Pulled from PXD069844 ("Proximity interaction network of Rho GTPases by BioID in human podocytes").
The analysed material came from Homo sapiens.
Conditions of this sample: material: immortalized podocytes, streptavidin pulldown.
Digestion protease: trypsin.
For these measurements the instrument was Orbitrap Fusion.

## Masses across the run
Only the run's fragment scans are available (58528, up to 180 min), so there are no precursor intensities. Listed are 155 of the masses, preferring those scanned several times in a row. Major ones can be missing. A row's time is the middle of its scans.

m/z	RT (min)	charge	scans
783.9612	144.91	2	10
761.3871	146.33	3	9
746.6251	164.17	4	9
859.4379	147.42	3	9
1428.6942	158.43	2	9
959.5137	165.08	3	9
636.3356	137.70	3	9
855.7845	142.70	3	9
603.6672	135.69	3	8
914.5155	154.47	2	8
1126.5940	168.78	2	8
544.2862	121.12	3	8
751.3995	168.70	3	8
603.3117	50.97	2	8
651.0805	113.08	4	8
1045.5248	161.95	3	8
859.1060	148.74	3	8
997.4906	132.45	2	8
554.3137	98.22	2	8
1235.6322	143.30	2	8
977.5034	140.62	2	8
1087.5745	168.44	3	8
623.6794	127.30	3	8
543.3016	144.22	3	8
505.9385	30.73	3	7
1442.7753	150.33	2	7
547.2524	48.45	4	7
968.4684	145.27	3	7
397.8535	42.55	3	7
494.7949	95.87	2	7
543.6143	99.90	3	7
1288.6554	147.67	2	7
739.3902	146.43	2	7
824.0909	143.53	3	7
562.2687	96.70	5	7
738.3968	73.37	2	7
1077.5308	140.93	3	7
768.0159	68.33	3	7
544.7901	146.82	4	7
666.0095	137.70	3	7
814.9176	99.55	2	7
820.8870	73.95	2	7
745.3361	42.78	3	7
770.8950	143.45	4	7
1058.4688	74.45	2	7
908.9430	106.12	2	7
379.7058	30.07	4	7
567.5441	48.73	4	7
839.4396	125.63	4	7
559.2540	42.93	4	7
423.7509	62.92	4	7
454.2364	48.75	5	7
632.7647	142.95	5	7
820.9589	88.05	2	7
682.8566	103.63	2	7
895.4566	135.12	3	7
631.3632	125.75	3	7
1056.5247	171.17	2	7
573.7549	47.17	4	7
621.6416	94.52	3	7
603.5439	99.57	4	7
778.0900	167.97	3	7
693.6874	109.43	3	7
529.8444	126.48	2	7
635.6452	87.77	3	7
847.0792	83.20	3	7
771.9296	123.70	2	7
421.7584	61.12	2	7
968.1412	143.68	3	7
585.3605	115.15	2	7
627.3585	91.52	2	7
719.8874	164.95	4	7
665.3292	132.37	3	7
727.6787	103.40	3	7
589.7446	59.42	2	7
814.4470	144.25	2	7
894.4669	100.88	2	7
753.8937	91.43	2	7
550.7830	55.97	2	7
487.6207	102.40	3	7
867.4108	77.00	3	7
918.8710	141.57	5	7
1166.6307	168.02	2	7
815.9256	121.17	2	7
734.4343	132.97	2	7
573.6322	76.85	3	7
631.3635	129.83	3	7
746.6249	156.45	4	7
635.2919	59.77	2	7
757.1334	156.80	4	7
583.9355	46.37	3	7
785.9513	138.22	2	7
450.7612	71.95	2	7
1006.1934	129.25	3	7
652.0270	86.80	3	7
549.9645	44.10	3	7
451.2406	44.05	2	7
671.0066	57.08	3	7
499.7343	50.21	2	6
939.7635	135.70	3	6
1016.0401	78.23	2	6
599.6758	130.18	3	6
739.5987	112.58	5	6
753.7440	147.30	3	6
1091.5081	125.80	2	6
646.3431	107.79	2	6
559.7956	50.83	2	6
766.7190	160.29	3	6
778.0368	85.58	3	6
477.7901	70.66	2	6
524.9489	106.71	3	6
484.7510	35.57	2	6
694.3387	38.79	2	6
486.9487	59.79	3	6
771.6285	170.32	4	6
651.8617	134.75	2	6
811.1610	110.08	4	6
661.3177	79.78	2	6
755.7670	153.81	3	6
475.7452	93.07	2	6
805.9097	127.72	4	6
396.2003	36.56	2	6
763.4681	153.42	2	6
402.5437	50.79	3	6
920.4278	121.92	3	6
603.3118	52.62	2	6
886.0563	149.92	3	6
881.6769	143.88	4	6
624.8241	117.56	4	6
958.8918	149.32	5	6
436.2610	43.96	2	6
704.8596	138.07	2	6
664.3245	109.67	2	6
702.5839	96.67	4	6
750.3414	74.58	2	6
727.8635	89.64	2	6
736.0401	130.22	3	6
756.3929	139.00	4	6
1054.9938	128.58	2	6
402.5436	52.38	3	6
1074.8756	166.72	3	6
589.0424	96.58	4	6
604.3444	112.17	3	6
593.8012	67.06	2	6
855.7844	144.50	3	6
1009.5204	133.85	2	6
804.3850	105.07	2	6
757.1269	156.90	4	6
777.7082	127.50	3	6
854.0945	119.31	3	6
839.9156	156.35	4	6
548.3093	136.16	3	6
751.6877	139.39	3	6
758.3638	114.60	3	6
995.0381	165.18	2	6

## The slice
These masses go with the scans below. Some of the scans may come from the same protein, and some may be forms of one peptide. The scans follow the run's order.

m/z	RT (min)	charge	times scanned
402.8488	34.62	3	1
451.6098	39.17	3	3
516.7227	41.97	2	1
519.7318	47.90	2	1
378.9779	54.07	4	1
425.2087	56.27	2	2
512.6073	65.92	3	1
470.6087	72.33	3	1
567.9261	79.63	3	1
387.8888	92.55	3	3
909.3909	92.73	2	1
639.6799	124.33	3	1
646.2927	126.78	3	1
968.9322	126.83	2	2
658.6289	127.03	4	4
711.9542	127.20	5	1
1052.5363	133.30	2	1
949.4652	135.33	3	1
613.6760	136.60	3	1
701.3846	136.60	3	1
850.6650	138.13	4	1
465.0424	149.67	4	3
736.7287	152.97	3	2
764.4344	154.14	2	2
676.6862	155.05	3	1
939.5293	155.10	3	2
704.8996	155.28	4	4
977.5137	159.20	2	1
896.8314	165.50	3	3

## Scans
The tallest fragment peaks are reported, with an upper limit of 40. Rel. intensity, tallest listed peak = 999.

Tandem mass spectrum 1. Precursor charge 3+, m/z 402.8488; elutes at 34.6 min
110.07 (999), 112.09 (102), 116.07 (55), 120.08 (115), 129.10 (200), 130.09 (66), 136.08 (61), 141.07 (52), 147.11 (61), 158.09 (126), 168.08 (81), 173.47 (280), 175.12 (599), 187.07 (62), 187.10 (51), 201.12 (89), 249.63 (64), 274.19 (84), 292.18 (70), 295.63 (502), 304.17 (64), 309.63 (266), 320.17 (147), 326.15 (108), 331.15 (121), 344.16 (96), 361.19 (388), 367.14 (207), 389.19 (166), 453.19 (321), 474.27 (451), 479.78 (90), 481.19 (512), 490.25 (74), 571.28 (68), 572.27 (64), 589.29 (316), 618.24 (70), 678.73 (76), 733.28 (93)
Peak identities: y_1 +R at 175.12; y_2 +E at 304.17; y_3 +G at 361.19; y_4 +L at 474.27; y_5 +D at 589.29; b_2 +RY at 320.17; b_3 +C[Carboxymethyl] at 481.19; b_4^2 +H at 309.63; b_5 +D at 733.28; b_5^2 at 367.14; y_1-NH3 at 158.09; y_3-NH3 at 344.16; y_5-H2O at 571.28; y_5-NH3 at 572.27; a_2 at 292.18; a_3 at 453.19; int GE at 187.07; imm H at 110.07; imm R-NH3 at 112.09; imm Y at 136.08
ID: RYC[Carboxymethyl]HDLGER
Estimated confidence: very high
Protein: Myb-binding protein 1A (MYBBP1A, Q9BQG0)

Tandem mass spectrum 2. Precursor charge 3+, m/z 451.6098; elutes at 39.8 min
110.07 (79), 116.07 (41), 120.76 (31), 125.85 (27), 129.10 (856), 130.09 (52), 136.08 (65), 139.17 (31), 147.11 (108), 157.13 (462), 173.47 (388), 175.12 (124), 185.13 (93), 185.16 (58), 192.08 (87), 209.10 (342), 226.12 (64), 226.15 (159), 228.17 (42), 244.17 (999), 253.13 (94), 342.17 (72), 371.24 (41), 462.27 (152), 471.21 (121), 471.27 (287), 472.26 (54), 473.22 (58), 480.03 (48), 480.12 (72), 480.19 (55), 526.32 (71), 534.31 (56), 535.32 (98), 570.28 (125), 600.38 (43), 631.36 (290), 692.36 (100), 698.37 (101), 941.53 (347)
Peak identities: y_1 +K at 147.11; y_2 +P at 244.17; y_10^2 at 535.32; b_2 +AL at 185.13; b_5 +VEL at 526.32; y_1-H2O at 129.10; y_1-NH3 at 130.09; y_2-H2O at 226.15; a_2 at 157.13
ID: ALVELNGVSLIPK
Estimated confidence: high
Protein: General transcription factor II-I repeat domain-containing protein 1 (GTF2IRD1, Q9UHL9)

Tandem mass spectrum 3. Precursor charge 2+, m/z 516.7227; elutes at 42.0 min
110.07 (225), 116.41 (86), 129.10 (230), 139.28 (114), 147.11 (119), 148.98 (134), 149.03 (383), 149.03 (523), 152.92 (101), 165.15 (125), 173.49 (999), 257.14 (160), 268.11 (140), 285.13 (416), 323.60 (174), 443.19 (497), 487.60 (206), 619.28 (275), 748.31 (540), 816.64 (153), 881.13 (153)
Peak identities: y_1 +K at 147.11; y_5 at 619.28; y_1-H2O at 129.10; imm H at 110.07
ID: NPDSHGYDK
Estimated confidence: moderate
Protein: NADH dehydrogenase [ubiquinone] 1 beta subcomplex subunit 11, mitochondrial (NDUFB11, Q9NX14), if the peptide is right

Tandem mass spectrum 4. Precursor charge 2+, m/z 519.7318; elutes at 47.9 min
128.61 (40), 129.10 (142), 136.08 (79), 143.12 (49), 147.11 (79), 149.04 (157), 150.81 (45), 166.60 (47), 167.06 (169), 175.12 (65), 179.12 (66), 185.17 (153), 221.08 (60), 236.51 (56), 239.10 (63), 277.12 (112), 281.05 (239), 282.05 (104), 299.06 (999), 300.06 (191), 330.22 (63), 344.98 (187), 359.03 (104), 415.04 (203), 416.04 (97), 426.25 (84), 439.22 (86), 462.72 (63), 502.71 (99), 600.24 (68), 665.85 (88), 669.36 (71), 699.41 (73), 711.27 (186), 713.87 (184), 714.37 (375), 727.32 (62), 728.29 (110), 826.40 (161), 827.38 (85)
Peak identities: y_1 +K at 147.11; y_5 at 728.29; y_7^2 +PV at 462.72; b_4 at 439.22; b_5 +C[Carboxymethyl] at 600.24; y_1-H2O at 129.10; y_5-NH3 at 711.27; imm Y at 136.08
ID: NPVQC[Carboxymethyl]YEK
Estimated confidence: high
Protein: THO complex subunit 1 (THOC1, Q96FV9)

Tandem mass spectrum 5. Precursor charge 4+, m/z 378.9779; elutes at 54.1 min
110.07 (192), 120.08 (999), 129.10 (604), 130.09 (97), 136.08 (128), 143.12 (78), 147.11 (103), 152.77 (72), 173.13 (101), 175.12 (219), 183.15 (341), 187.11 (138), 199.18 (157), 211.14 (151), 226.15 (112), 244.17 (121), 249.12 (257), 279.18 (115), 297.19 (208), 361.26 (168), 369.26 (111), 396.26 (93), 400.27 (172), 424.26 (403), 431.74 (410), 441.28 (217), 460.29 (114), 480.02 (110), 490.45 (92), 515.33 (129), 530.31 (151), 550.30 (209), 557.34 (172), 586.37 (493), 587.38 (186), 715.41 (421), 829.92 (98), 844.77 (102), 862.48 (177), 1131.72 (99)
Peak identities: y_1 +K at 147.11; y_2 +P at 244.17; y_3 +R at 400.27; y_4 +K[Carboxymethyl] at 586.37; y_5 +E at 715.41; y_6 +F at 862.48; y_6^2 at 431.74; b_4 at 441.28; y_1-H2O at 129.10; y_1-NH3 at 130.09; y_2-H2O at 226.15; b_2-NH3 at 211.14; b_4-NH3 at 424.26; imm F at 120.08
ID: KVVNPLFEK[Carboxymethyl]RPK
Estimated confidence: moderate
Protein: Large ribosomal subunit protein eL8 (RPL7A, P62424), if the peptide is right

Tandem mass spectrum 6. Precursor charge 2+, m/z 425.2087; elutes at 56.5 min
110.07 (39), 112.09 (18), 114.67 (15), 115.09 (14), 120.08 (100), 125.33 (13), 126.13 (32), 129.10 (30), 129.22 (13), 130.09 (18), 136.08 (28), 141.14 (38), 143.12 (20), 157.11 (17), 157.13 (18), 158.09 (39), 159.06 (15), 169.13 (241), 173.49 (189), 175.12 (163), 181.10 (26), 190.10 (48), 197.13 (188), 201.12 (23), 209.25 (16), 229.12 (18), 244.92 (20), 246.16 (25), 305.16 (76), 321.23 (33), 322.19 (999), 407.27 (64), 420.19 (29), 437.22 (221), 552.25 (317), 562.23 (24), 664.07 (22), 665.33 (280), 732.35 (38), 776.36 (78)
Peak identities: no ion series assigned
ID: not identified

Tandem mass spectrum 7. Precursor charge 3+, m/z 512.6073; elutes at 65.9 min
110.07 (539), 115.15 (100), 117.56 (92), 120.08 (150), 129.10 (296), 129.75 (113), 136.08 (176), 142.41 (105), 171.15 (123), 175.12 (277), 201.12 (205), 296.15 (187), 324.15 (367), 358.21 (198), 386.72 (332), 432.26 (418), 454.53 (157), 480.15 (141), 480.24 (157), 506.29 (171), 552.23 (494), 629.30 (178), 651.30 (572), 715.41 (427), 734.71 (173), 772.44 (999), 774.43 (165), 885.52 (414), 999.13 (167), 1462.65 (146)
Peak identities: y_1 +R at 175.12; y_4 +SVA at 432.26; y_6 +PK[Carboxymethyl] at 715.41; y_6^2 at 358.21; y_7 +G at 772.44; y_7^2 at 386.72; y_8 +L at 885.52; b_2 +HW at 324.15; b_5 +GGN at 552.23; b_6 +V at 651.30; a_2 at 296.15; imm H at 110.07
ID: HWGGNVLGPK[Carboxymethyl]SVAR
Estimated confidence: moderate
Protein: Large ribosomal subunit protein eL8 (RPL7A, P62424), if the peptide is right

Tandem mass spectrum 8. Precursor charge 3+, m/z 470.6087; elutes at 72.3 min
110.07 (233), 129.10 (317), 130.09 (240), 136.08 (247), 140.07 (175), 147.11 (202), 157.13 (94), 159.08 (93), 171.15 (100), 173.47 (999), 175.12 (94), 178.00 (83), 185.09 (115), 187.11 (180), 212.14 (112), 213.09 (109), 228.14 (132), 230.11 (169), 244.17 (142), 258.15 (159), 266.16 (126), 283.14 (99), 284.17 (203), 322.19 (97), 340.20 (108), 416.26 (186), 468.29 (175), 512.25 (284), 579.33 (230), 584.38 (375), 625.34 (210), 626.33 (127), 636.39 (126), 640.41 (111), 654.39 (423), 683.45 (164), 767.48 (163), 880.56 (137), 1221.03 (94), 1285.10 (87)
Peak identities: y_1 +K at 147.11; y_2 +H at 284.17; y_4 +LA at 468.29; y_5 +K[Carboxymethyl] at 654.39; y_6 +L at 767.48; y_7 +L at 880.56; b_2 +QT at 230.11; y_1-H2O at 129.10; y_1-NH3 at 130.09; y_2-H2O at 266.16; b_2-NH3 at 213.09; b_3-H2O at 283.14; b_5-H2O at 512.25; b_6-H2O at 625.34; int LAH at 322.19; imm H at 110.07
ID: QTATQLLK[Carboxymethyl]LAHK
Estimated confidence: moderate
Protein: Large ribosomal subunit protein eL8 (RPL7A, P62424), if the peptide is right

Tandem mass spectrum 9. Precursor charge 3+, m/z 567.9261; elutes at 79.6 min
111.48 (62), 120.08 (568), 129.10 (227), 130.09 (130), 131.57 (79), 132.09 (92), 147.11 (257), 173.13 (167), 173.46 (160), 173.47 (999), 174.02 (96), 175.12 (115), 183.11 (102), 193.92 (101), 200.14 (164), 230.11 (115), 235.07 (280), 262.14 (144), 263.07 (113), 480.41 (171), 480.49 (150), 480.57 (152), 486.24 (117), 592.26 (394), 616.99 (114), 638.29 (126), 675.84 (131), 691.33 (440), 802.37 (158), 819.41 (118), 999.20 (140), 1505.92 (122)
Peak identities: y_1 +K at 147.11; y_2 +D at 262.14; y_5 +NSE at 592.26; y_6 +V at 691.33; b_2 +TC[Carboxymethyl] at 263.07; y_1-H2O at 129.10; y_1-NH3 at 130.09; y_7-NH3 at 802.37; a_2 at 235.07; imm F at 120.08
ID: TC[Carboxymethyl]TTVAFTQVNSEDK
Estimated confidence: high
Protein: Large ribosomal subunit protein eL8 (RPL7A, P62424)

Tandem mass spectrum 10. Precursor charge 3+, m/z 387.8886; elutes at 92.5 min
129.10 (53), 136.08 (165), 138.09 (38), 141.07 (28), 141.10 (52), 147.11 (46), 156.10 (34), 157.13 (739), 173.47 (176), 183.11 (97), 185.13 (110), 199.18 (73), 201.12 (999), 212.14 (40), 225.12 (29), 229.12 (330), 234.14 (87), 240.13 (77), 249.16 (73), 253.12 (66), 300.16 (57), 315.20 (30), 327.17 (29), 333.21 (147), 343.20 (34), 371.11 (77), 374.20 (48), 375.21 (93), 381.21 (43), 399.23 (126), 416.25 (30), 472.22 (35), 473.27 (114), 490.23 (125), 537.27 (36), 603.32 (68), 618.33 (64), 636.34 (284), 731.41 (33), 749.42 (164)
Peak identities: no ion series assigned
ID: no confident match

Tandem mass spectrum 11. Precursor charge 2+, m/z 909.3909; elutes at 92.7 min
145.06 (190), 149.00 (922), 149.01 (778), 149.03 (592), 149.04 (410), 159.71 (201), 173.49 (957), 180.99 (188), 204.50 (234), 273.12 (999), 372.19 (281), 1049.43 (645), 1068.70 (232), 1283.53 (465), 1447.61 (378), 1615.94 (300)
Peak identities: y_10 at 1049.43; y_12 +SF at 1283.53; b_2 +SG at 145.06; b_3 +Q at 273.12; b_4 +V at 372.19
ID: SGQVYSFGC[Carboxymethyl]NDEGALGR
Estimated confidence: high
Protein: Regulator of chromosome condensation (RCC1, P18754)

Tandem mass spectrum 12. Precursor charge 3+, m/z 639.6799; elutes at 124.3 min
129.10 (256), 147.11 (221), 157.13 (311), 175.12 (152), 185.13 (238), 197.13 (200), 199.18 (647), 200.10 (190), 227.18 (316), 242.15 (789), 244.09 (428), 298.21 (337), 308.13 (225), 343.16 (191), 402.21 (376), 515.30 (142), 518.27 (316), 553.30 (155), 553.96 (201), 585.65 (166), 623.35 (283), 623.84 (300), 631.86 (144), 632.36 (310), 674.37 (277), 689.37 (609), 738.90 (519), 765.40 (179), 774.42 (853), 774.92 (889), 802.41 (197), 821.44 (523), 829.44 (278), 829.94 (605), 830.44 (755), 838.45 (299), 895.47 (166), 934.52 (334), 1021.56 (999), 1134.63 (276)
Peak identities: y_1 +K at 147.11; y_2 +C[Carboxymethyl] at 308.13; y_4 +PL at 518.27; y_5 +R at 674.37; y_6 +F at 821.44; y_7 +L at 934.52; y_8 +S at 1021.56; y_9 +L at 1134.63; y_10^2 +Q at 631.86; y_11^2 +D at 689.37; y_12^2 +V at 738.90; y_13^2 +A at 774.42; y_14^2 +Q at 838.45; b_3 +GAL at 242.15; y_1-H2O at 129.10; y_10-NH3^2 at 623.35; y_14-H2O^2 at 829.44; y_14-NH3^2 at 829.94; b_8-H2O at 765.40; int AL-CO at 157.13; int AL at 185.13; int QA at 200.10; int DQ at 244.09; int VDQ at 343.16; y_10-NH3^2 13C at 623.84; y_13^2 13C at 774.92; y_14-NH3^2 13C at 830.44
ID: GALQAVDQLSLFRPLC[Carboxymethyl]K
Estimated confidence: very high
Protein: 2-hydroxyacyl-CoA lyase 2 (ILVBL, A1L0T0)

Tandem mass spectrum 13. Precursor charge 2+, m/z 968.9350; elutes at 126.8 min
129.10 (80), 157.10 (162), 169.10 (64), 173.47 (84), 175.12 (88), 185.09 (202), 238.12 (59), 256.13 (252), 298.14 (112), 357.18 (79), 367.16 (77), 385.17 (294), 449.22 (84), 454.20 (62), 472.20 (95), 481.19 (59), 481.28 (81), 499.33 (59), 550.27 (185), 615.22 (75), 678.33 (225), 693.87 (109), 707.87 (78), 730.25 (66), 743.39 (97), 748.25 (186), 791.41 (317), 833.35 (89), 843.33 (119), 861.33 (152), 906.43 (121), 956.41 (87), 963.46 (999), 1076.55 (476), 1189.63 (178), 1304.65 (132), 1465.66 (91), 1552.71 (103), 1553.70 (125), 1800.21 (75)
Peak identities: y_1 +R at 175.12; y_3 +C[Carboxymethyl]I at 449.22; y_4 +T at 550.27; y_5 +Q at 678.33; y_6 +I at 791.41; y_7 +D at 906.43; y_8 +G at 963.46; y_9 +L at 1076.55; y_10 +L at 1189.63; y_11 +D at 1304.65; y_12 +C[Carboxymethyl] at 1465.66; y_13 +S at 1552.71; b_2 +SP at 185.09; b_3 +A at 256.13; b_4 +E at 385.17; b_5 +S at 472.20; b_7 +C[Carboxymethyl]D at 748.25; b_8 +L at 861.33; b_3-H2O at 238.12; b_4-H2O at 367.16; b_5-H2O at 454.20; b_6-H2O at 615.22; b_8-H2O at 843.33; b_9-H2O at 956.41; a_2 at 157.10; a_4 at 357.18; int PA at 169.10; int PAE at 298.14; y_13 13C at 1553.70
ID: SPAESC[Carboxymethyl]DLLGDIQTC[Carboxymethyl]IR
Estimated confidence: very high
Protein: Myb-binding protein 1A (MYBBP1A, Q9BQG0)

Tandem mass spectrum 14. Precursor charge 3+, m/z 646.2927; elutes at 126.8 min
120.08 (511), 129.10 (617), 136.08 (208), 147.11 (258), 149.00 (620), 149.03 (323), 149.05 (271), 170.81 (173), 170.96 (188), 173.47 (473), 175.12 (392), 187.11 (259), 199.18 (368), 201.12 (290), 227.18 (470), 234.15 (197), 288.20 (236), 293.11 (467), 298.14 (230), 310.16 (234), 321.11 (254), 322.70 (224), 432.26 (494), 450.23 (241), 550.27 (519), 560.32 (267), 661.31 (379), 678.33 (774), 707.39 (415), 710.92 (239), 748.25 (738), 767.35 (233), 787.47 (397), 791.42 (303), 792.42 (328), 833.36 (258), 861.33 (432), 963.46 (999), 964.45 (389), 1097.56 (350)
Same neutral mass as scan 13, at another charge and at about the same time. Recurring here: that scan's b_7, b_8, y_1, y_4, y_5, y_6 and y_8.
Peak identities: y_1 +R at 175.12; y_2 +I at 288.20; y_4 +TC[Carboxymethyl] at 550.27; y_5 +Q at 678.33; y_6 +I at 791.42; y_8 +GD at 963.46; b_7 at 748.25; b_8 +L at 861.33; y_5-NH3 at 661.31; int PAE at 298.14
ID: SPAESC[Carboxymethyl]DLLGDIQTC[Carboxymethyl]IR
Estimated confidence: very high
Protein: Myb-binding protein 1A (MYBBP1A, Q9BQG0)

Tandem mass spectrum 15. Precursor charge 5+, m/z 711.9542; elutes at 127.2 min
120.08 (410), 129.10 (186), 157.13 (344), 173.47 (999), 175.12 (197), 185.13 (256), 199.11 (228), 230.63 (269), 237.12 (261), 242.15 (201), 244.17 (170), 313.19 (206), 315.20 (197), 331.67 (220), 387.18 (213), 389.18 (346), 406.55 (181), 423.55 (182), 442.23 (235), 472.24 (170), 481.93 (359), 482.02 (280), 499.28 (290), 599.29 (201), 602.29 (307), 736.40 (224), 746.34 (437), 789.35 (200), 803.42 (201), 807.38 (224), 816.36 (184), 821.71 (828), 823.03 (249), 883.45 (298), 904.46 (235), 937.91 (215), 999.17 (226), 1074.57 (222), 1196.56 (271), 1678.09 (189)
Peak identities: y_1 +R at 175.12; y_3^2 +ER at 230.63; y_5^2 +SD at 331.67; y_6^2 +D at 389.18; y_15^3 at 602.29; y_19^3 at 746.34; y_20^3 +E at 789.35; y_21^3 +P at 821.71; b_2 +AL at 185.13; b_3 +Q at 313.19; a_2 at 157.13; int DVLN at 442.23
ID: ALQLILDVLNPETSEDENDRVVVTDDSDERR
Estimated confidence: high
Protein: Myb-binding protein 1A (MYBBP1A, Q9BQG0)

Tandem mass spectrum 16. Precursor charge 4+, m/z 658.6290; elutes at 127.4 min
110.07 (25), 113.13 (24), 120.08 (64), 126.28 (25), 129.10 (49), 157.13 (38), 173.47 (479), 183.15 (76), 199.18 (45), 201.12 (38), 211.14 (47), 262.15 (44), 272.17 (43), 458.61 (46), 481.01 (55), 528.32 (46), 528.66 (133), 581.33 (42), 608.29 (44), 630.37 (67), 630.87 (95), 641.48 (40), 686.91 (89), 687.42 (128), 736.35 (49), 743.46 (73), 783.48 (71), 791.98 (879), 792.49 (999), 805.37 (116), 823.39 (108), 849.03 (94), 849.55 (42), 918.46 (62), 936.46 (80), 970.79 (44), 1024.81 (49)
Peak identities: y_2 +PR at 272.17; y_11^2 at 630.37; y_12^2 +L at 686.91; y_13^2 +I at 743.46; y_14^2 +P at 791.98; y_14^3 at 528.32; b_5 at 608.29; b_6 +Q at 736.35; b_7 +S at 823.39; b_8 +L at 936.46; y_14-NH3^2 at 783.48; b_7-H2O at 805.37; b_8-H2O at 918.46; imm H at 110.07; y_11^2 13C at 630.87; y_12^2 13C at 687.42; y_14^2 13C at 792.49
ID: HPVLC[Carboxymethyl]QSLLPILVQHITGPVRPR
Estimated confidence: high
Protein: Myb-binding protein 1A (MYBBP1A, Q9BQG0)

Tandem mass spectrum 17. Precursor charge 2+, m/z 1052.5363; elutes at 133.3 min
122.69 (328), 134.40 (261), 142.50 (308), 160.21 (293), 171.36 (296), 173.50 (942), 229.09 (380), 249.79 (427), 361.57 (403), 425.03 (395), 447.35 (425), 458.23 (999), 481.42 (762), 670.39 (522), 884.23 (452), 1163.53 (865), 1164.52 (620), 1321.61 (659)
Peak identities: y_10 at 1163.53; y_12 +GT at 1321.61; b_4 at 458.23; b_6 +IV at 670.39
ID: ISEQIVIGTPGTVLDWC[Carboxymethyl]SK
Estimated confidence: low
Protein: ATP-dependent RNA helicase DDX19A (DDX19A, Q9NUU7) (or a close relative), if the peptide is right

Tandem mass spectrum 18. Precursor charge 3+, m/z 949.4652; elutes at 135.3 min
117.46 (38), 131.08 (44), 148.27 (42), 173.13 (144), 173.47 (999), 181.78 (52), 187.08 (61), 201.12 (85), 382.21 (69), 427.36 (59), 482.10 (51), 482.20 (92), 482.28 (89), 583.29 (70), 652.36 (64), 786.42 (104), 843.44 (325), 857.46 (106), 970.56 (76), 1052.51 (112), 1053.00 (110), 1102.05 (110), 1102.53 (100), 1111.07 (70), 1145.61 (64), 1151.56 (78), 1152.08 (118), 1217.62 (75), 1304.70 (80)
Peak identities: y_6 at 786.42; y_7 +A at 857.46; y_8 +L at 970.56; y_14^2 at 843.44; y_18^2 at 1052.51; y_19^2 +V at 1102.05; y_20^2 +V at 1151.56; b_2 +SI at 201.12; a_2 at 173.13
ID: SINTEVVAC[Carboxymethyl]SVDSQFTHLAWINTPR
Estimated confidence: high
Protein: Peroxiredoxin-4 (PRDX4, Q13162)

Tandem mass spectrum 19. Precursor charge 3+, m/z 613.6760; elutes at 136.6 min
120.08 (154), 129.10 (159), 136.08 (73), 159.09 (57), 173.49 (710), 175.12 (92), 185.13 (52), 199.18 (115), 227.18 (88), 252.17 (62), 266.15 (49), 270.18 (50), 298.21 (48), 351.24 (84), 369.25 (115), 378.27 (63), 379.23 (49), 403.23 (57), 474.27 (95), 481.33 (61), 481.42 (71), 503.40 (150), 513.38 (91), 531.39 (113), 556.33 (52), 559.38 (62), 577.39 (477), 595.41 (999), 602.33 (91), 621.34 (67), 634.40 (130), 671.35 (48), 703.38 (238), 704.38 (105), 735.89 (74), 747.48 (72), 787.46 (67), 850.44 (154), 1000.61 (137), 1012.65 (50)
Peak identities: y_1 +R at 175.12; y_3 +LD at 403.23; y_4 +A at 474.27; y_5 +Q at 602.33; y_6 +T at 703.38; y_7 +F at 850.44; y_13^2 at 735.89; b_2 +[Formyl]-LK at 270.18; b_3 +V at 369.25; b_3^2 at 185.13; b_6 +PPA at 634.40; b_7 +I at 747.48; b_2-H2O at 252.17; b_3-H2O at 351.24; int PPA at 266.15; int PPAINQ at 621.34; int PAINQF at 671.35; imm F at 120.08
ID: [Formyl]-LKVPPAINQFTQALDR
Estimated confidence: high
Protein: Large ribosomal subunit protein eL8 (RPL7A, P62424)

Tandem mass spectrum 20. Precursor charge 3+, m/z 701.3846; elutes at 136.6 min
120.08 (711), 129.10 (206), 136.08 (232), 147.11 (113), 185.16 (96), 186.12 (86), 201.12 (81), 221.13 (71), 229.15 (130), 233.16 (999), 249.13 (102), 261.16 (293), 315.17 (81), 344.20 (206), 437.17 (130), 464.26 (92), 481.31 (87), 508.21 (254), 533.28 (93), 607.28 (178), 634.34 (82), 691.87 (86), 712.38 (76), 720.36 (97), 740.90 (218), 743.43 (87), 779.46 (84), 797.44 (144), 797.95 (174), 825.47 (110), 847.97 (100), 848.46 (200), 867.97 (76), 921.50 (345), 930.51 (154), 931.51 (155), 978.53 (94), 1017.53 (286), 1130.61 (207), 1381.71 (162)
Peak identities: y_1 +K at 147.11; y_3 +C[Carboxymethyl]E at 437.17; y_4 +A at 508.21; y_5 +V at 607.28; y_6 +L at 720.36; y_8 +PL at 930.51; y_9 +S at 1017.53; y_10 +I at 1130.61; y_11^2 +H at 634.34; y_13 +GG at 1381.71; y_14^2 +V at 740.90; y_15^2 +L at 797.44; y_16^2 +T at 847.97; y_17^2 +F at 921.50; b_2 +FI at 261.16; b_18^2 at 978.53; y_1-H2O at 129.10; a_2 at 233.16; int IS at 201.12; int FT-CO at 221.13; int FT at 249.13; imm F at 120.08; y_15^2 13C at 797.95; y_8 13C at 931.51
ID: FIFTLVGGHISPLLVAC[Carboxymethyl]EK
Estimated confidence: very high
Protein: 2-hydroxyacyl-CoA lyase 2 (ILVBL, A1L0T0)

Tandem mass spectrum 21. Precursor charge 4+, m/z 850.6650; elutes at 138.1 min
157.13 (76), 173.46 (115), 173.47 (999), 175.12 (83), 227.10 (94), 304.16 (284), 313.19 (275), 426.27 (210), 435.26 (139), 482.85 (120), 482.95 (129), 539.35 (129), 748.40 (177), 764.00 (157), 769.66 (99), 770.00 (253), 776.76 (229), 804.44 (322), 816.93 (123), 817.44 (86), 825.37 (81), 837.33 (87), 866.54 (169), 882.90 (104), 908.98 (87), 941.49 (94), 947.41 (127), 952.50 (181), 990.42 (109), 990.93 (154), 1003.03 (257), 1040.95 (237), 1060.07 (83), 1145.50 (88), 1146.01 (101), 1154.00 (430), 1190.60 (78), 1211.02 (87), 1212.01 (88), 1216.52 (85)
Compared with scan 15, this peptide measures about 156.10 Da lighter. The peaks in common include that scan's b_3 and y_1. Shifted by that mass, divided by the ion's charge: scan 15's y_21^3 to 769.66 (y_20^3 here).
Peak identities: y_1 +R at 175.12; y_2 +E at 304.16; y_7 at 837.33; y_17^2 at 990.42; y_18^2 +T at 1040.95; y_20^2 +PE at 1154.00; y_20^3 at 769.66; y_21^2 +N at 1211.02; b_3 +ALQ at 313.19; b_4 +L at 426.27; b_5 +I at 539.35; b_8 +LDV at 866.54; y_20-NH3^2 at 1145.50; a_2 at 157.13; y_20^3 13C at 770.00
ID: ALQLILDVLNPETSEDENDRVVVTDDSDER
Estimated confidence: high
Protein: Myb-binding protein 1A (MYBBP1A, Q9BQG0)

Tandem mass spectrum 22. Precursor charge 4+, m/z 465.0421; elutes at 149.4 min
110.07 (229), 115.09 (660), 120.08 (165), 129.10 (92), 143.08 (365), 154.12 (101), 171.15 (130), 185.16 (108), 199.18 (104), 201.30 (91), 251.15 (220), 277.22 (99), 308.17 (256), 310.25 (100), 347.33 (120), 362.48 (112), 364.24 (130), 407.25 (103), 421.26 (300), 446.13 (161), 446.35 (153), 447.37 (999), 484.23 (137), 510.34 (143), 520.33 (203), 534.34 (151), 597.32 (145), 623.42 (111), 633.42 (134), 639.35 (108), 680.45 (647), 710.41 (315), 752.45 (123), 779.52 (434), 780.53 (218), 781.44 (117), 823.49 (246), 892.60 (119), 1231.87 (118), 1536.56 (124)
Peak identities: y_4 at 510.34; y_5 +I at 623.42; y_6 +G at 680.45; y_7 +V at 779.52; y_8 +L at 892.60; y_11 +LLL at 1231.87; b_2 +AA at 143.08; y_1-H2O at 129.10; a_2 at 115.09; int GIH at 308.17; int HLL at 364.24; int GIHL at 421.26; int AFQH at 484.23; imm H at 110.07; imm F at 120.08
ID: AAAFQHLLLLVGIHLLK
Estimated confidence: high
Protein: Myb-binding protein 1A (MYBBP1A, Q9BQG0)

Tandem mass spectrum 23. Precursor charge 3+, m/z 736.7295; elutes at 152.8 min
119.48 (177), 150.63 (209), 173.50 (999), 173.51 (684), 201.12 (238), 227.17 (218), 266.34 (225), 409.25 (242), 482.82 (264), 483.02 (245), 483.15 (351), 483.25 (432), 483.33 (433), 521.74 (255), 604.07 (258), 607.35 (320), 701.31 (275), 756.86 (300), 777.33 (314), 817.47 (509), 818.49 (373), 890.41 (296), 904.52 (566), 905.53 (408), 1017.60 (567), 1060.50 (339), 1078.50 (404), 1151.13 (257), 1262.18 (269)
Peak identities: y_5 at 607.35; y_7 +PL at 817.47; y_7^2 at 409.25; y_8 +S at 904.52; y_9 +I at 1017.60; b_6 at 777.33; b_7 +L at 890.41; b_9 +ST at 1078.50; b_9-H2O at 1060.50
ID: RPFSQC[Carboxymethyl]LSTIISPLFAELK
Estimated confidence: high
Protein: Serine/threonine-protein kinase 24 (STK24, Q9Y6E0)

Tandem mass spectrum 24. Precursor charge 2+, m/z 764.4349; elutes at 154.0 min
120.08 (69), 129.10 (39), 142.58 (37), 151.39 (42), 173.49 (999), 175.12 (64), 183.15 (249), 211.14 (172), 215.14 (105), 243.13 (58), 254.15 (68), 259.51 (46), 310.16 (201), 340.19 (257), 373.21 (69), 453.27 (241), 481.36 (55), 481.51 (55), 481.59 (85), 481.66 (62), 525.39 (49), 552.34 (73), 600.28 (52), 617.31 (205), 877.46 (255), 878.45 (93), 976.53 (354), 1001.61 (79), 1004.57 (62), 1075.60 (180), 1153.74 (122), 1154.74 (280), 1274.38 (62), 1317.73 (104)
Peak identities: y_1 +R at 175.12; y_5 at 617.31; y_7 +FL at 877.46; y_8 +V at 976.53; y_9 +V at 1075.60; y_11 +EL at 1317.73; b_2 +PI at 211.14; b_3 +E at 340.19; b_4 +L at 453.27; b_5 +V at 552.34; y_5-NH3 at 600.28; a_2 at 183.15; int IE-CO at 215.14; int IE at 243.13; imm F at 120.08
ID: PIELVVFLPALC[Carboxymethyl]R
Estimated confidence: very high
Protein: Large ribosomal subunit protein eL8 (RPL7A, P62424)

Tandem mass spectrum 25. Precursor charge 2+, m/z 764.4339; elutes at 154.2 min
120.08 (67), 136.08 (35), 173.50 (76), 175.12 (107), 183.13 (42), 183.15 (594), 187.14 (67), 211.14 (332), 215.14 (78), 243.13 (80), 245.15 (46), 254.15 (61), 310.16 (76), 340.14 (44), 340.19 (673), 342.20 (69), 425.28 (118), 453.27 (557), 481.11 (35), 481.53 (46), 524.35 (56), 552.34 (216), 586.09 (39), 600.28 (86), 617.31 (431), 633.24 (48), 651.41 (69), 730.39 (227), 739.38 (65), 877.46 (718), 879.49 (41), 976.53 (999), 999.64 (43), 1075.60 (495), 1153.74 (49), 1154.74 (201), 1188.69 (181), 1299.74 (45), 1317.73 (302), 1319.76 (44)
The same precursor as scan 24 and at about the same time. Shared peaks include that scan's b_4, b_5, y_1, y_5, y_7, y_8, y_9 and y_11.
Peak identities: y_1 +R at 175.12; y_5 at 617.31; y_6 +L at 730.39; y_7 +F at 877.46; y_8 +V at 976.53; y_9 +V at 1075.60; y_10 +L at 1188.69; y_11 +E at 1317.73; b_2 +PI at 211.14; b_3 +E at 340.19; b_4 +L at 453.27; b_5 +V at 552.34; b_6 +V at 651.41; y_5-NH3 at 600.28; a_2 at 183.15; a_4 at 425.28; a_5 at 524.35; int IE-CO at 215.14; int IE at 243.13; int ELV at 342.20; imm F at 120.08
ID: PIELVVFLPALC[Carboxymethyl]R
Estimated confidence: very high
Protein: Large ribosomal subunit protein eL8 (RPL7A, P62424)

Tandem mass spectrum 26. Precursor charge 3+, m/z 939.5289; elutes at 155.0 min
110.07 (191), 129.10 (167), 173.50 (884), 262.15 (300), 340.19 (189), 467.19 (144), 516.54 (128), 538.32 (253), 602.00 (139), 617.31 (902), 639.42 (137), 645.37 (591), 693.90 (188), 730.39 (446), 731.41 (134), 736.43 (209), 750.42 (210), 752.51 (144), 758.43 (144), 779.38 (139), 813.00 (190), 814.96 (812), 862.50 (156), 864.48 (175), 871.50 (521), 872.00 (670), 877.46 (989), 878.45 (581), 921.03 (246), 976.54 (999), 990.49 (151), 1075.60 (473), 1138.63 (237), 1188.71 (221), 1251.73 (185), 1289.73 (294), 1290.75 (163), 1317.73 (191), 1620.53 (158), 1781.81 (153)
Against scan 24, this peptide measures about 1288.71 Da heavier. Recurring here: that scan's y_5, y_7, y_8, y_9 and y_11.
Peak identities: y_5 at 617.31; y_6 +L at 730.39; y_7 +F at 877.46; y_8 +V at 976.54; y_9 +V at 1075.60; y_11 +EL at 1317.73; b_6 at 639.42; b_7 +I at 752.51; b_10^2 +AHD at 538.32; b_12 +VD at 1289.73; b_12^2 at 645.37; b_13^2 +P at 693.90; b_15^2 +IE at 814.96; b_16^2 +L at 871.50; b_17^2 +V at 921.03; b_16-H2O^2 at 862.50; int PIE at 340.19; int HDVD at 467.19; imm H at 110.07; b_16^2 13C at 872.00
ID: KAQLVVIAHDVDPIELVVFLPALC[Carboxymethyl]R
Estimated confidence: very high
Protein: Large ribosomal subunit protein eL8 (RPL7A, P62424)

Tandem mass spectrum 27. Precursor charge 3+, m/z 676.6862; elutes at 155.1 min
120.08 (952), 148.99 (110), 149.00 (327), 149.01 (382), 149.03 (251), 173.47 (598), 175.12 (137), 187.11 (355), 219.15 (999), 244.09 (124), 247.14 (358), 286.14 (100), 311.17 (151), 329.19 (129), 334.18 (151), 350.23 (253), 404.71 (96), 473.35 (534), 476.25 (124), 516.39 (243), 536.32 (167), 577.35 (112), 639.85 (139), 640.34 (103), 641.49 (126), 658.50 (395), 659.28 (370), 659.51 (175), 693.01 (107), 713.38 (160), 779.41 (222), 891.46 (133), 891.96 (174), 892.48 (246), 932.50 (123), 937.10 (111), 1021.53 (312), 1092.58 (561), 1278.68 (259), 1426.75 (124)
Peak identities: y_1 +R at 175.12; y_4 +FLT at 536.32; y_6 +NE at 779.41; y_7 +L at 892.48; y_8 +E at 1021.53; y_9 +A at 1092.58; y_10 +K[Carboxymethyl] at 1278.68; y_10^2 at 639.85; y_11^2 +F at 713.38; y_15^2 at 891.46; b_2 +FV at 247.14; a_2 at 219.15; int NE at 244.09; int VAD at 286.14; int FK[Carboxymethyl] at 334.18; imm F at 120.08; y_15^2 13C at 891.96
ID: FVADGIFK[Carboxymethyl]AELNEFLTR
Estimated confidence: moderate
Protein: Small ribosomal subunit protein uS3 (RPS3, P23396), if the peptide is right

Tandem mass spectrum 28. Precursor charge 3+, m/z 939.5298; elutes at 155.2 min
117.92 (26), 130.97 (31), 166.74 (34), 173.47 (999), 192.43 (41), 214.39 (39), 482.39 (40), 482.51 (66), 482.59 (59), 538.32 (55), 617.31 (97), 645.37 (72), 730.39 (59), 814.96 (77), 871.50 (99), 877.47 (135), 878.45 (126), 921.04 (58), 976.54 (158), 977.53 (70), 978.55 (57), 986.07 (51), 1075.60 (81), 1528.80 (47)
The same precursor as scan 26 and at about the same time. Shared peaks include that scan's b_15^2, b_16^2, b_17^2, y_5, y_6, y_7, y_8 and y_9.
Peak identities: y_5 at 617.31; y_6 +L at 730.39; y_7 +F at 877.47; y_8 +V at 976.54; y_9 +V at 1075.60; b_10^2 at 538.32; b_12^2 +VD at 645.37; b_15^2 +PIE at 814.96; b_16^2 +L at 871.50; b_17^2 +V at 921.04
ID: KAQLVVIAHDVDPIELVVFLPALC[Carboxymethyl]R
Estimated confidence: high
Protein: Large ribosomal subunit protein eL8 (RPL7A, P62424)

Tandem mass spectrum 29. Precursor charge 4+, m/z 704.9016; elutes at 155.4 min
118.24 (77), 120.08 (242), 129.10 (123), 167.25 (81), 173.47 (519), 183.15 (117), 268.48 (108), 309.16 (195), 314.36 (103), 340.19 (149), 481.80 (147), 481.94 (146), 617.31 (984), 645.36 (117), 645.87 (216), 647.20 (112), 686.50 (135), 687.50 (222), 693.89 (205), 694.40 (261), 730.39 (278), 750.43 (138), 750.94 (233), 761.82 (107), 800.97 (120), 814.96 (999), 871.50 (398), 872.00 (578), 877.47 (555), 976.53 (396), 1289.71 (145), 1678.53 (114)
Same neutral mass as scan 28, in a different charge state and at about the same time. Recurring here: that scan's b_12^2, b_15^2, b_16^2, y_5, y_6, y_7 and y_8.
Peak identities: y_5 at 617.31; y_5^2 at 309.16; y_6 +L at 730.39; y_7 +F at 877.47; y_8 +V at 976.53; b_12^2 at 645.36; b_13^2 +P at 693.89; b_14^2 +I at 750.43; b_15^2 +E at 814.96; b_16^2 +L at 871.50; int PIE at 340.19; imm F at 120.08; b_13^2 13C at 694.40; b_14^2 13C at 750.94; b_16^2 13C at 872.00
ID: KAQLVVIAHDVDPIELVVFLPALC[Carboxymethyl]R
Estimated confidence: high
Protein: Large ribosomal subunit protein eL8 (RPL7A, P62424)

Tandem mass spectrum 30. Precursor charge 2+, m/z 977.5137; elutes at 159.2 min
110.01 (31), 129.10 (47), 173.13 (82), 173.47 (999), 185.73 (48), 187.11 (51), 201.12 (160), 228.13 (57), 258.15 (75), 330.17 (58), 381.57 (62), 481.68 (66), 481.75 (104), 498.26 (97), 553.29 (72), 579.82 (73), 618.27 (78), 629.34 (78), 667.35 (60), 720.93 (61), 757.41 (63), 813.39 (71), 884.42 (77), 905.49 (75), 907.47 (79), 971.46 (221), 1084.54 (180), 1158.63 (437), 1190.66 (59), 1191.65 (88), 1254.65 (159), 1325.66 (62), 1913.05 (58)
Peak identities: y_6 at 813.39; y_7 +A at 884.42; y_8 +S at 971.46; y_9 +L at 1084.54; y_11 +GL at 1254.65; y_12 +A at 1325.66; b_2 +SI at 201.12; b_6 at 629.34; b_8 +AG at 757.41; y_1-H2O at 129.10; y_2-NH3 at 258.15; b_5-H2O at 498.26; a_2 at 173.13
ID: SIVSELAGLLSAM[Oxidation]EYVQK
Estimated confidence: high
Protein: Signal transducer and activator of transcription 3 (STAT3, P40763)

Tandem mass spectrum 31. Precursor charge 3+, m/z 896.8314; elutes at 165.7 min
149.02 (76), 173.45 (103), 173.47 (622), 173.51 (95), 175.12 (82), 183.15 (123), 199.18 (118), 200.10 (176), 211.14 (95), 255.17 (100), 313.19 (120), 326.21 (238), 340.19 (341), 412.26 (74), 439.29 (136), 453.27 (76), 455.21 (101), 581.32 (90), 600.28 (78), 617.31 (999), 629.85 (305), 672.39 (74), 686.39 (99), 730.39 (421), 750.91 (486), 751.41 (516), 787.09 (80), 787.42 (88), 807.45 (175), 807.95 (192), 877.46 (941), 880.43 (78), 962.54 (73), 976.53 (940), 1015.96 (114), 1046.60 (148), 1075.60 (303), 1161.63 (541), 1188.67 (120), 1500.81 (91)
Relative to scan 26, the neutral mass is about 128.09 Da lighter. The peaks in common include scan 26's y_5, y_6, y_7, y_8 and y_9. Moved by the same mass, divided by the ion's charge: scan 26's b_12 to 1161.63 (b_11 here), b_12^2 to 581.32 (b_11^2 here), b_13^2 to 629.85 (b_12^2 here), b_15^2 to 750.91 (b_14^2 here), b_16^2 to 807.45 (b_15^2 here).
Peak identities: y_1 +R at 175.12; y_5 at 617.31; y_6 +L at 730.39; y_7 +F at 877.46; y_8 +V at 976.53; y_9 +V at 1075.60; b_2 +AQ at 200.10; b_3 +L at 313.19; b_4 +V at 412.26; b_10 at 1046.60; b_11 +D at 1161.63; b_11^2 at 581.32; b_12^2 +P at 629.85; b_13^2 +I at 686.39; b_14 +E at 1500.81; b_14^2 at 750.91; b_15^2 +L at 807.45; y_5-NH3 at 600.28; int PI-CO at 183.15; int PI at 211.14; int PIE at 340.19; int PIEL at 453.27; int DPIE at 455.21; b_14^2 13C at 751.41; b_15^2 13C at 807.95
ID: AQLVVIAHDVDPIELVVFLPALC[Carboxymethyl]R
Estimated confidence: very high
Protein: Large ribosomal subunit protein eL8 (RPL7A, P62424)

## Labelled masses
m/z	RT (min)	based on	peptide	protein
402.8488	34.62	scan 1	RYC[Carboxymethyl]HDLGER	MYBBP1A
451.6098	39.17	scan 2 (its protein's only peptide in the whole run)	ALVELNGVSLIPK	GTF2IRD1 (rests on one peptide)
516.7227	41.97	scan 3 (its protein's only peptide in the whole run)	NPDSHGYDK (uncertain)	NDUFB11, if the peptide is right (rests on one peptide)
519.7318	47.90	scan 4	NPVQC[Carboxymethyl]YEK	THOC1
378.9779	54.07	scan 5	KVVNPLFEK[Carboxymethyl]RPK (uncertain)	RPL7A, if the peptide is right
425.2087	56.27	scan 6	unknown	-
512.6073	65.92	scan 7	HWGGNVLGPK[Carboxymethyl]SVAR (uncertain)	RPL7A, if the peptide is right
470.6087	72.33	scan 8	QTATQLLK[Carboxymethyl]LAHK (uncertain)	RPL7A, if the peptide is right
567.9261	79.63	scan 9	TC[Carboxymethyl]TTVAFTQVNSEDK	RPL7A
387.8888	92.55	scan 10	unknown	-
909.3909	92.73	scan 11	SGQVYSFGC[Carboxymethyl]NDEGALGR	RCC1
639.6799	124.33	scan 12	GALQAVDQLSLFRPLC[Carboxymethyl]K	ILVBL
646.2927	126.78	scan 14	SPAESC[Carboxymethyl]DLLGDIQTC[Carboxymethyl]IR	MYBBP1A
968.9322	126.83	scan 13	SPAESC[Carboxymethyl]DLLGDIQTC[Carboxymethyl]IR	MYBBP1A
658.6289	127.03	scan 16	HPVLC[Carboxymethyl]QSLLPILVQHITGPVRPR	MYBBP1A
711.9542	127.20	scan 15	ALQLILDVLNPETSEDENDRVVVTDDSDERR	MYBBP1A
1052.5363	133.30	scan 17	ISEQIVIGTPGTVLDWC[Carboxymethyl]SK (uncertain)	DDX19A (or a close relative), if the peptide is right
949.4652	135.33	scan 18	SINTEVVAC[Carboxymethyl]SVDSQFTHLAWINTPR	PRDX4
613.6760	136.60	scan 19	[Formyl]-LKVPPAINQFTQALDR	RPL7A
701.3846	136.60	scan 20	FIFTLVGGHISPLLVAC[Carboxymethyl]EK	ILVBL
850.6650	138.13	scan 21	ALQLILDVLNPETSEDENDRVVVTDDSDER	MYBBP1A
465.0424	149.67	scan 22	AAAFQHLLLLVGIHLLK	MYBBP1A
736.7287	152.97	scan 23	RPFSQC[Carboxymethyl]LSTIISPLFAELK	STK24
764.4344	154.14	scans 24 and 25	PIELVVFLPALC[Carboxymethyl]R	RPL7A
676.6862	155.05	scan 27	FVADGIFK[Carboxymethyl]AELNEFLTR (uncertain)	RPS3, if the peptide is right
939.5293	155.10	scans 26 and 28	KAQLVVIAHDVDPIELVVFLPALC[Carboxymethyl]R	RPL7A
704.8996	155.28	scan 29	KAQLVVIAHDVDPIELVVFLPALC[Carboxymethyl]R	RPL7A
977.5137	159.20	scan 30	SIVSELAGLLSAM[Oxidation]EYVQK	STAT3
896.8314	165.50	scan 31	AQLVVIAHDVDPIELVVFLPALC[Carboxymethyl]R	RPL7A

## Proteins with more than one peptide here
- Scans 1, 13, 14, 15, 16, 21 and 22: 6 peptides of Myb-binding protein 1A (MYBBP1A, Q9BQG0). These scans cover residues 592-625, 685-715, 888-896 and 1005-1027 of its 1328 residues.
- Scans 9, 19, 24, 25, 26, 28, 29 and 31: 5 peptides of Large ribosomal subunit protein eL8 (RPL7A, P62424). These scans cover residues 74-89, 151-175 and 198-212 of its 266 residues. Scans 5, 7 and 8 may belong here too.
- Scans 12 and 20: 2 peptides of 2-hydroxyacyl-CoA lyase 2 (ILVBL, A1L0T0). These scans cover residues 69-87 and 158-174 of its 632 residues.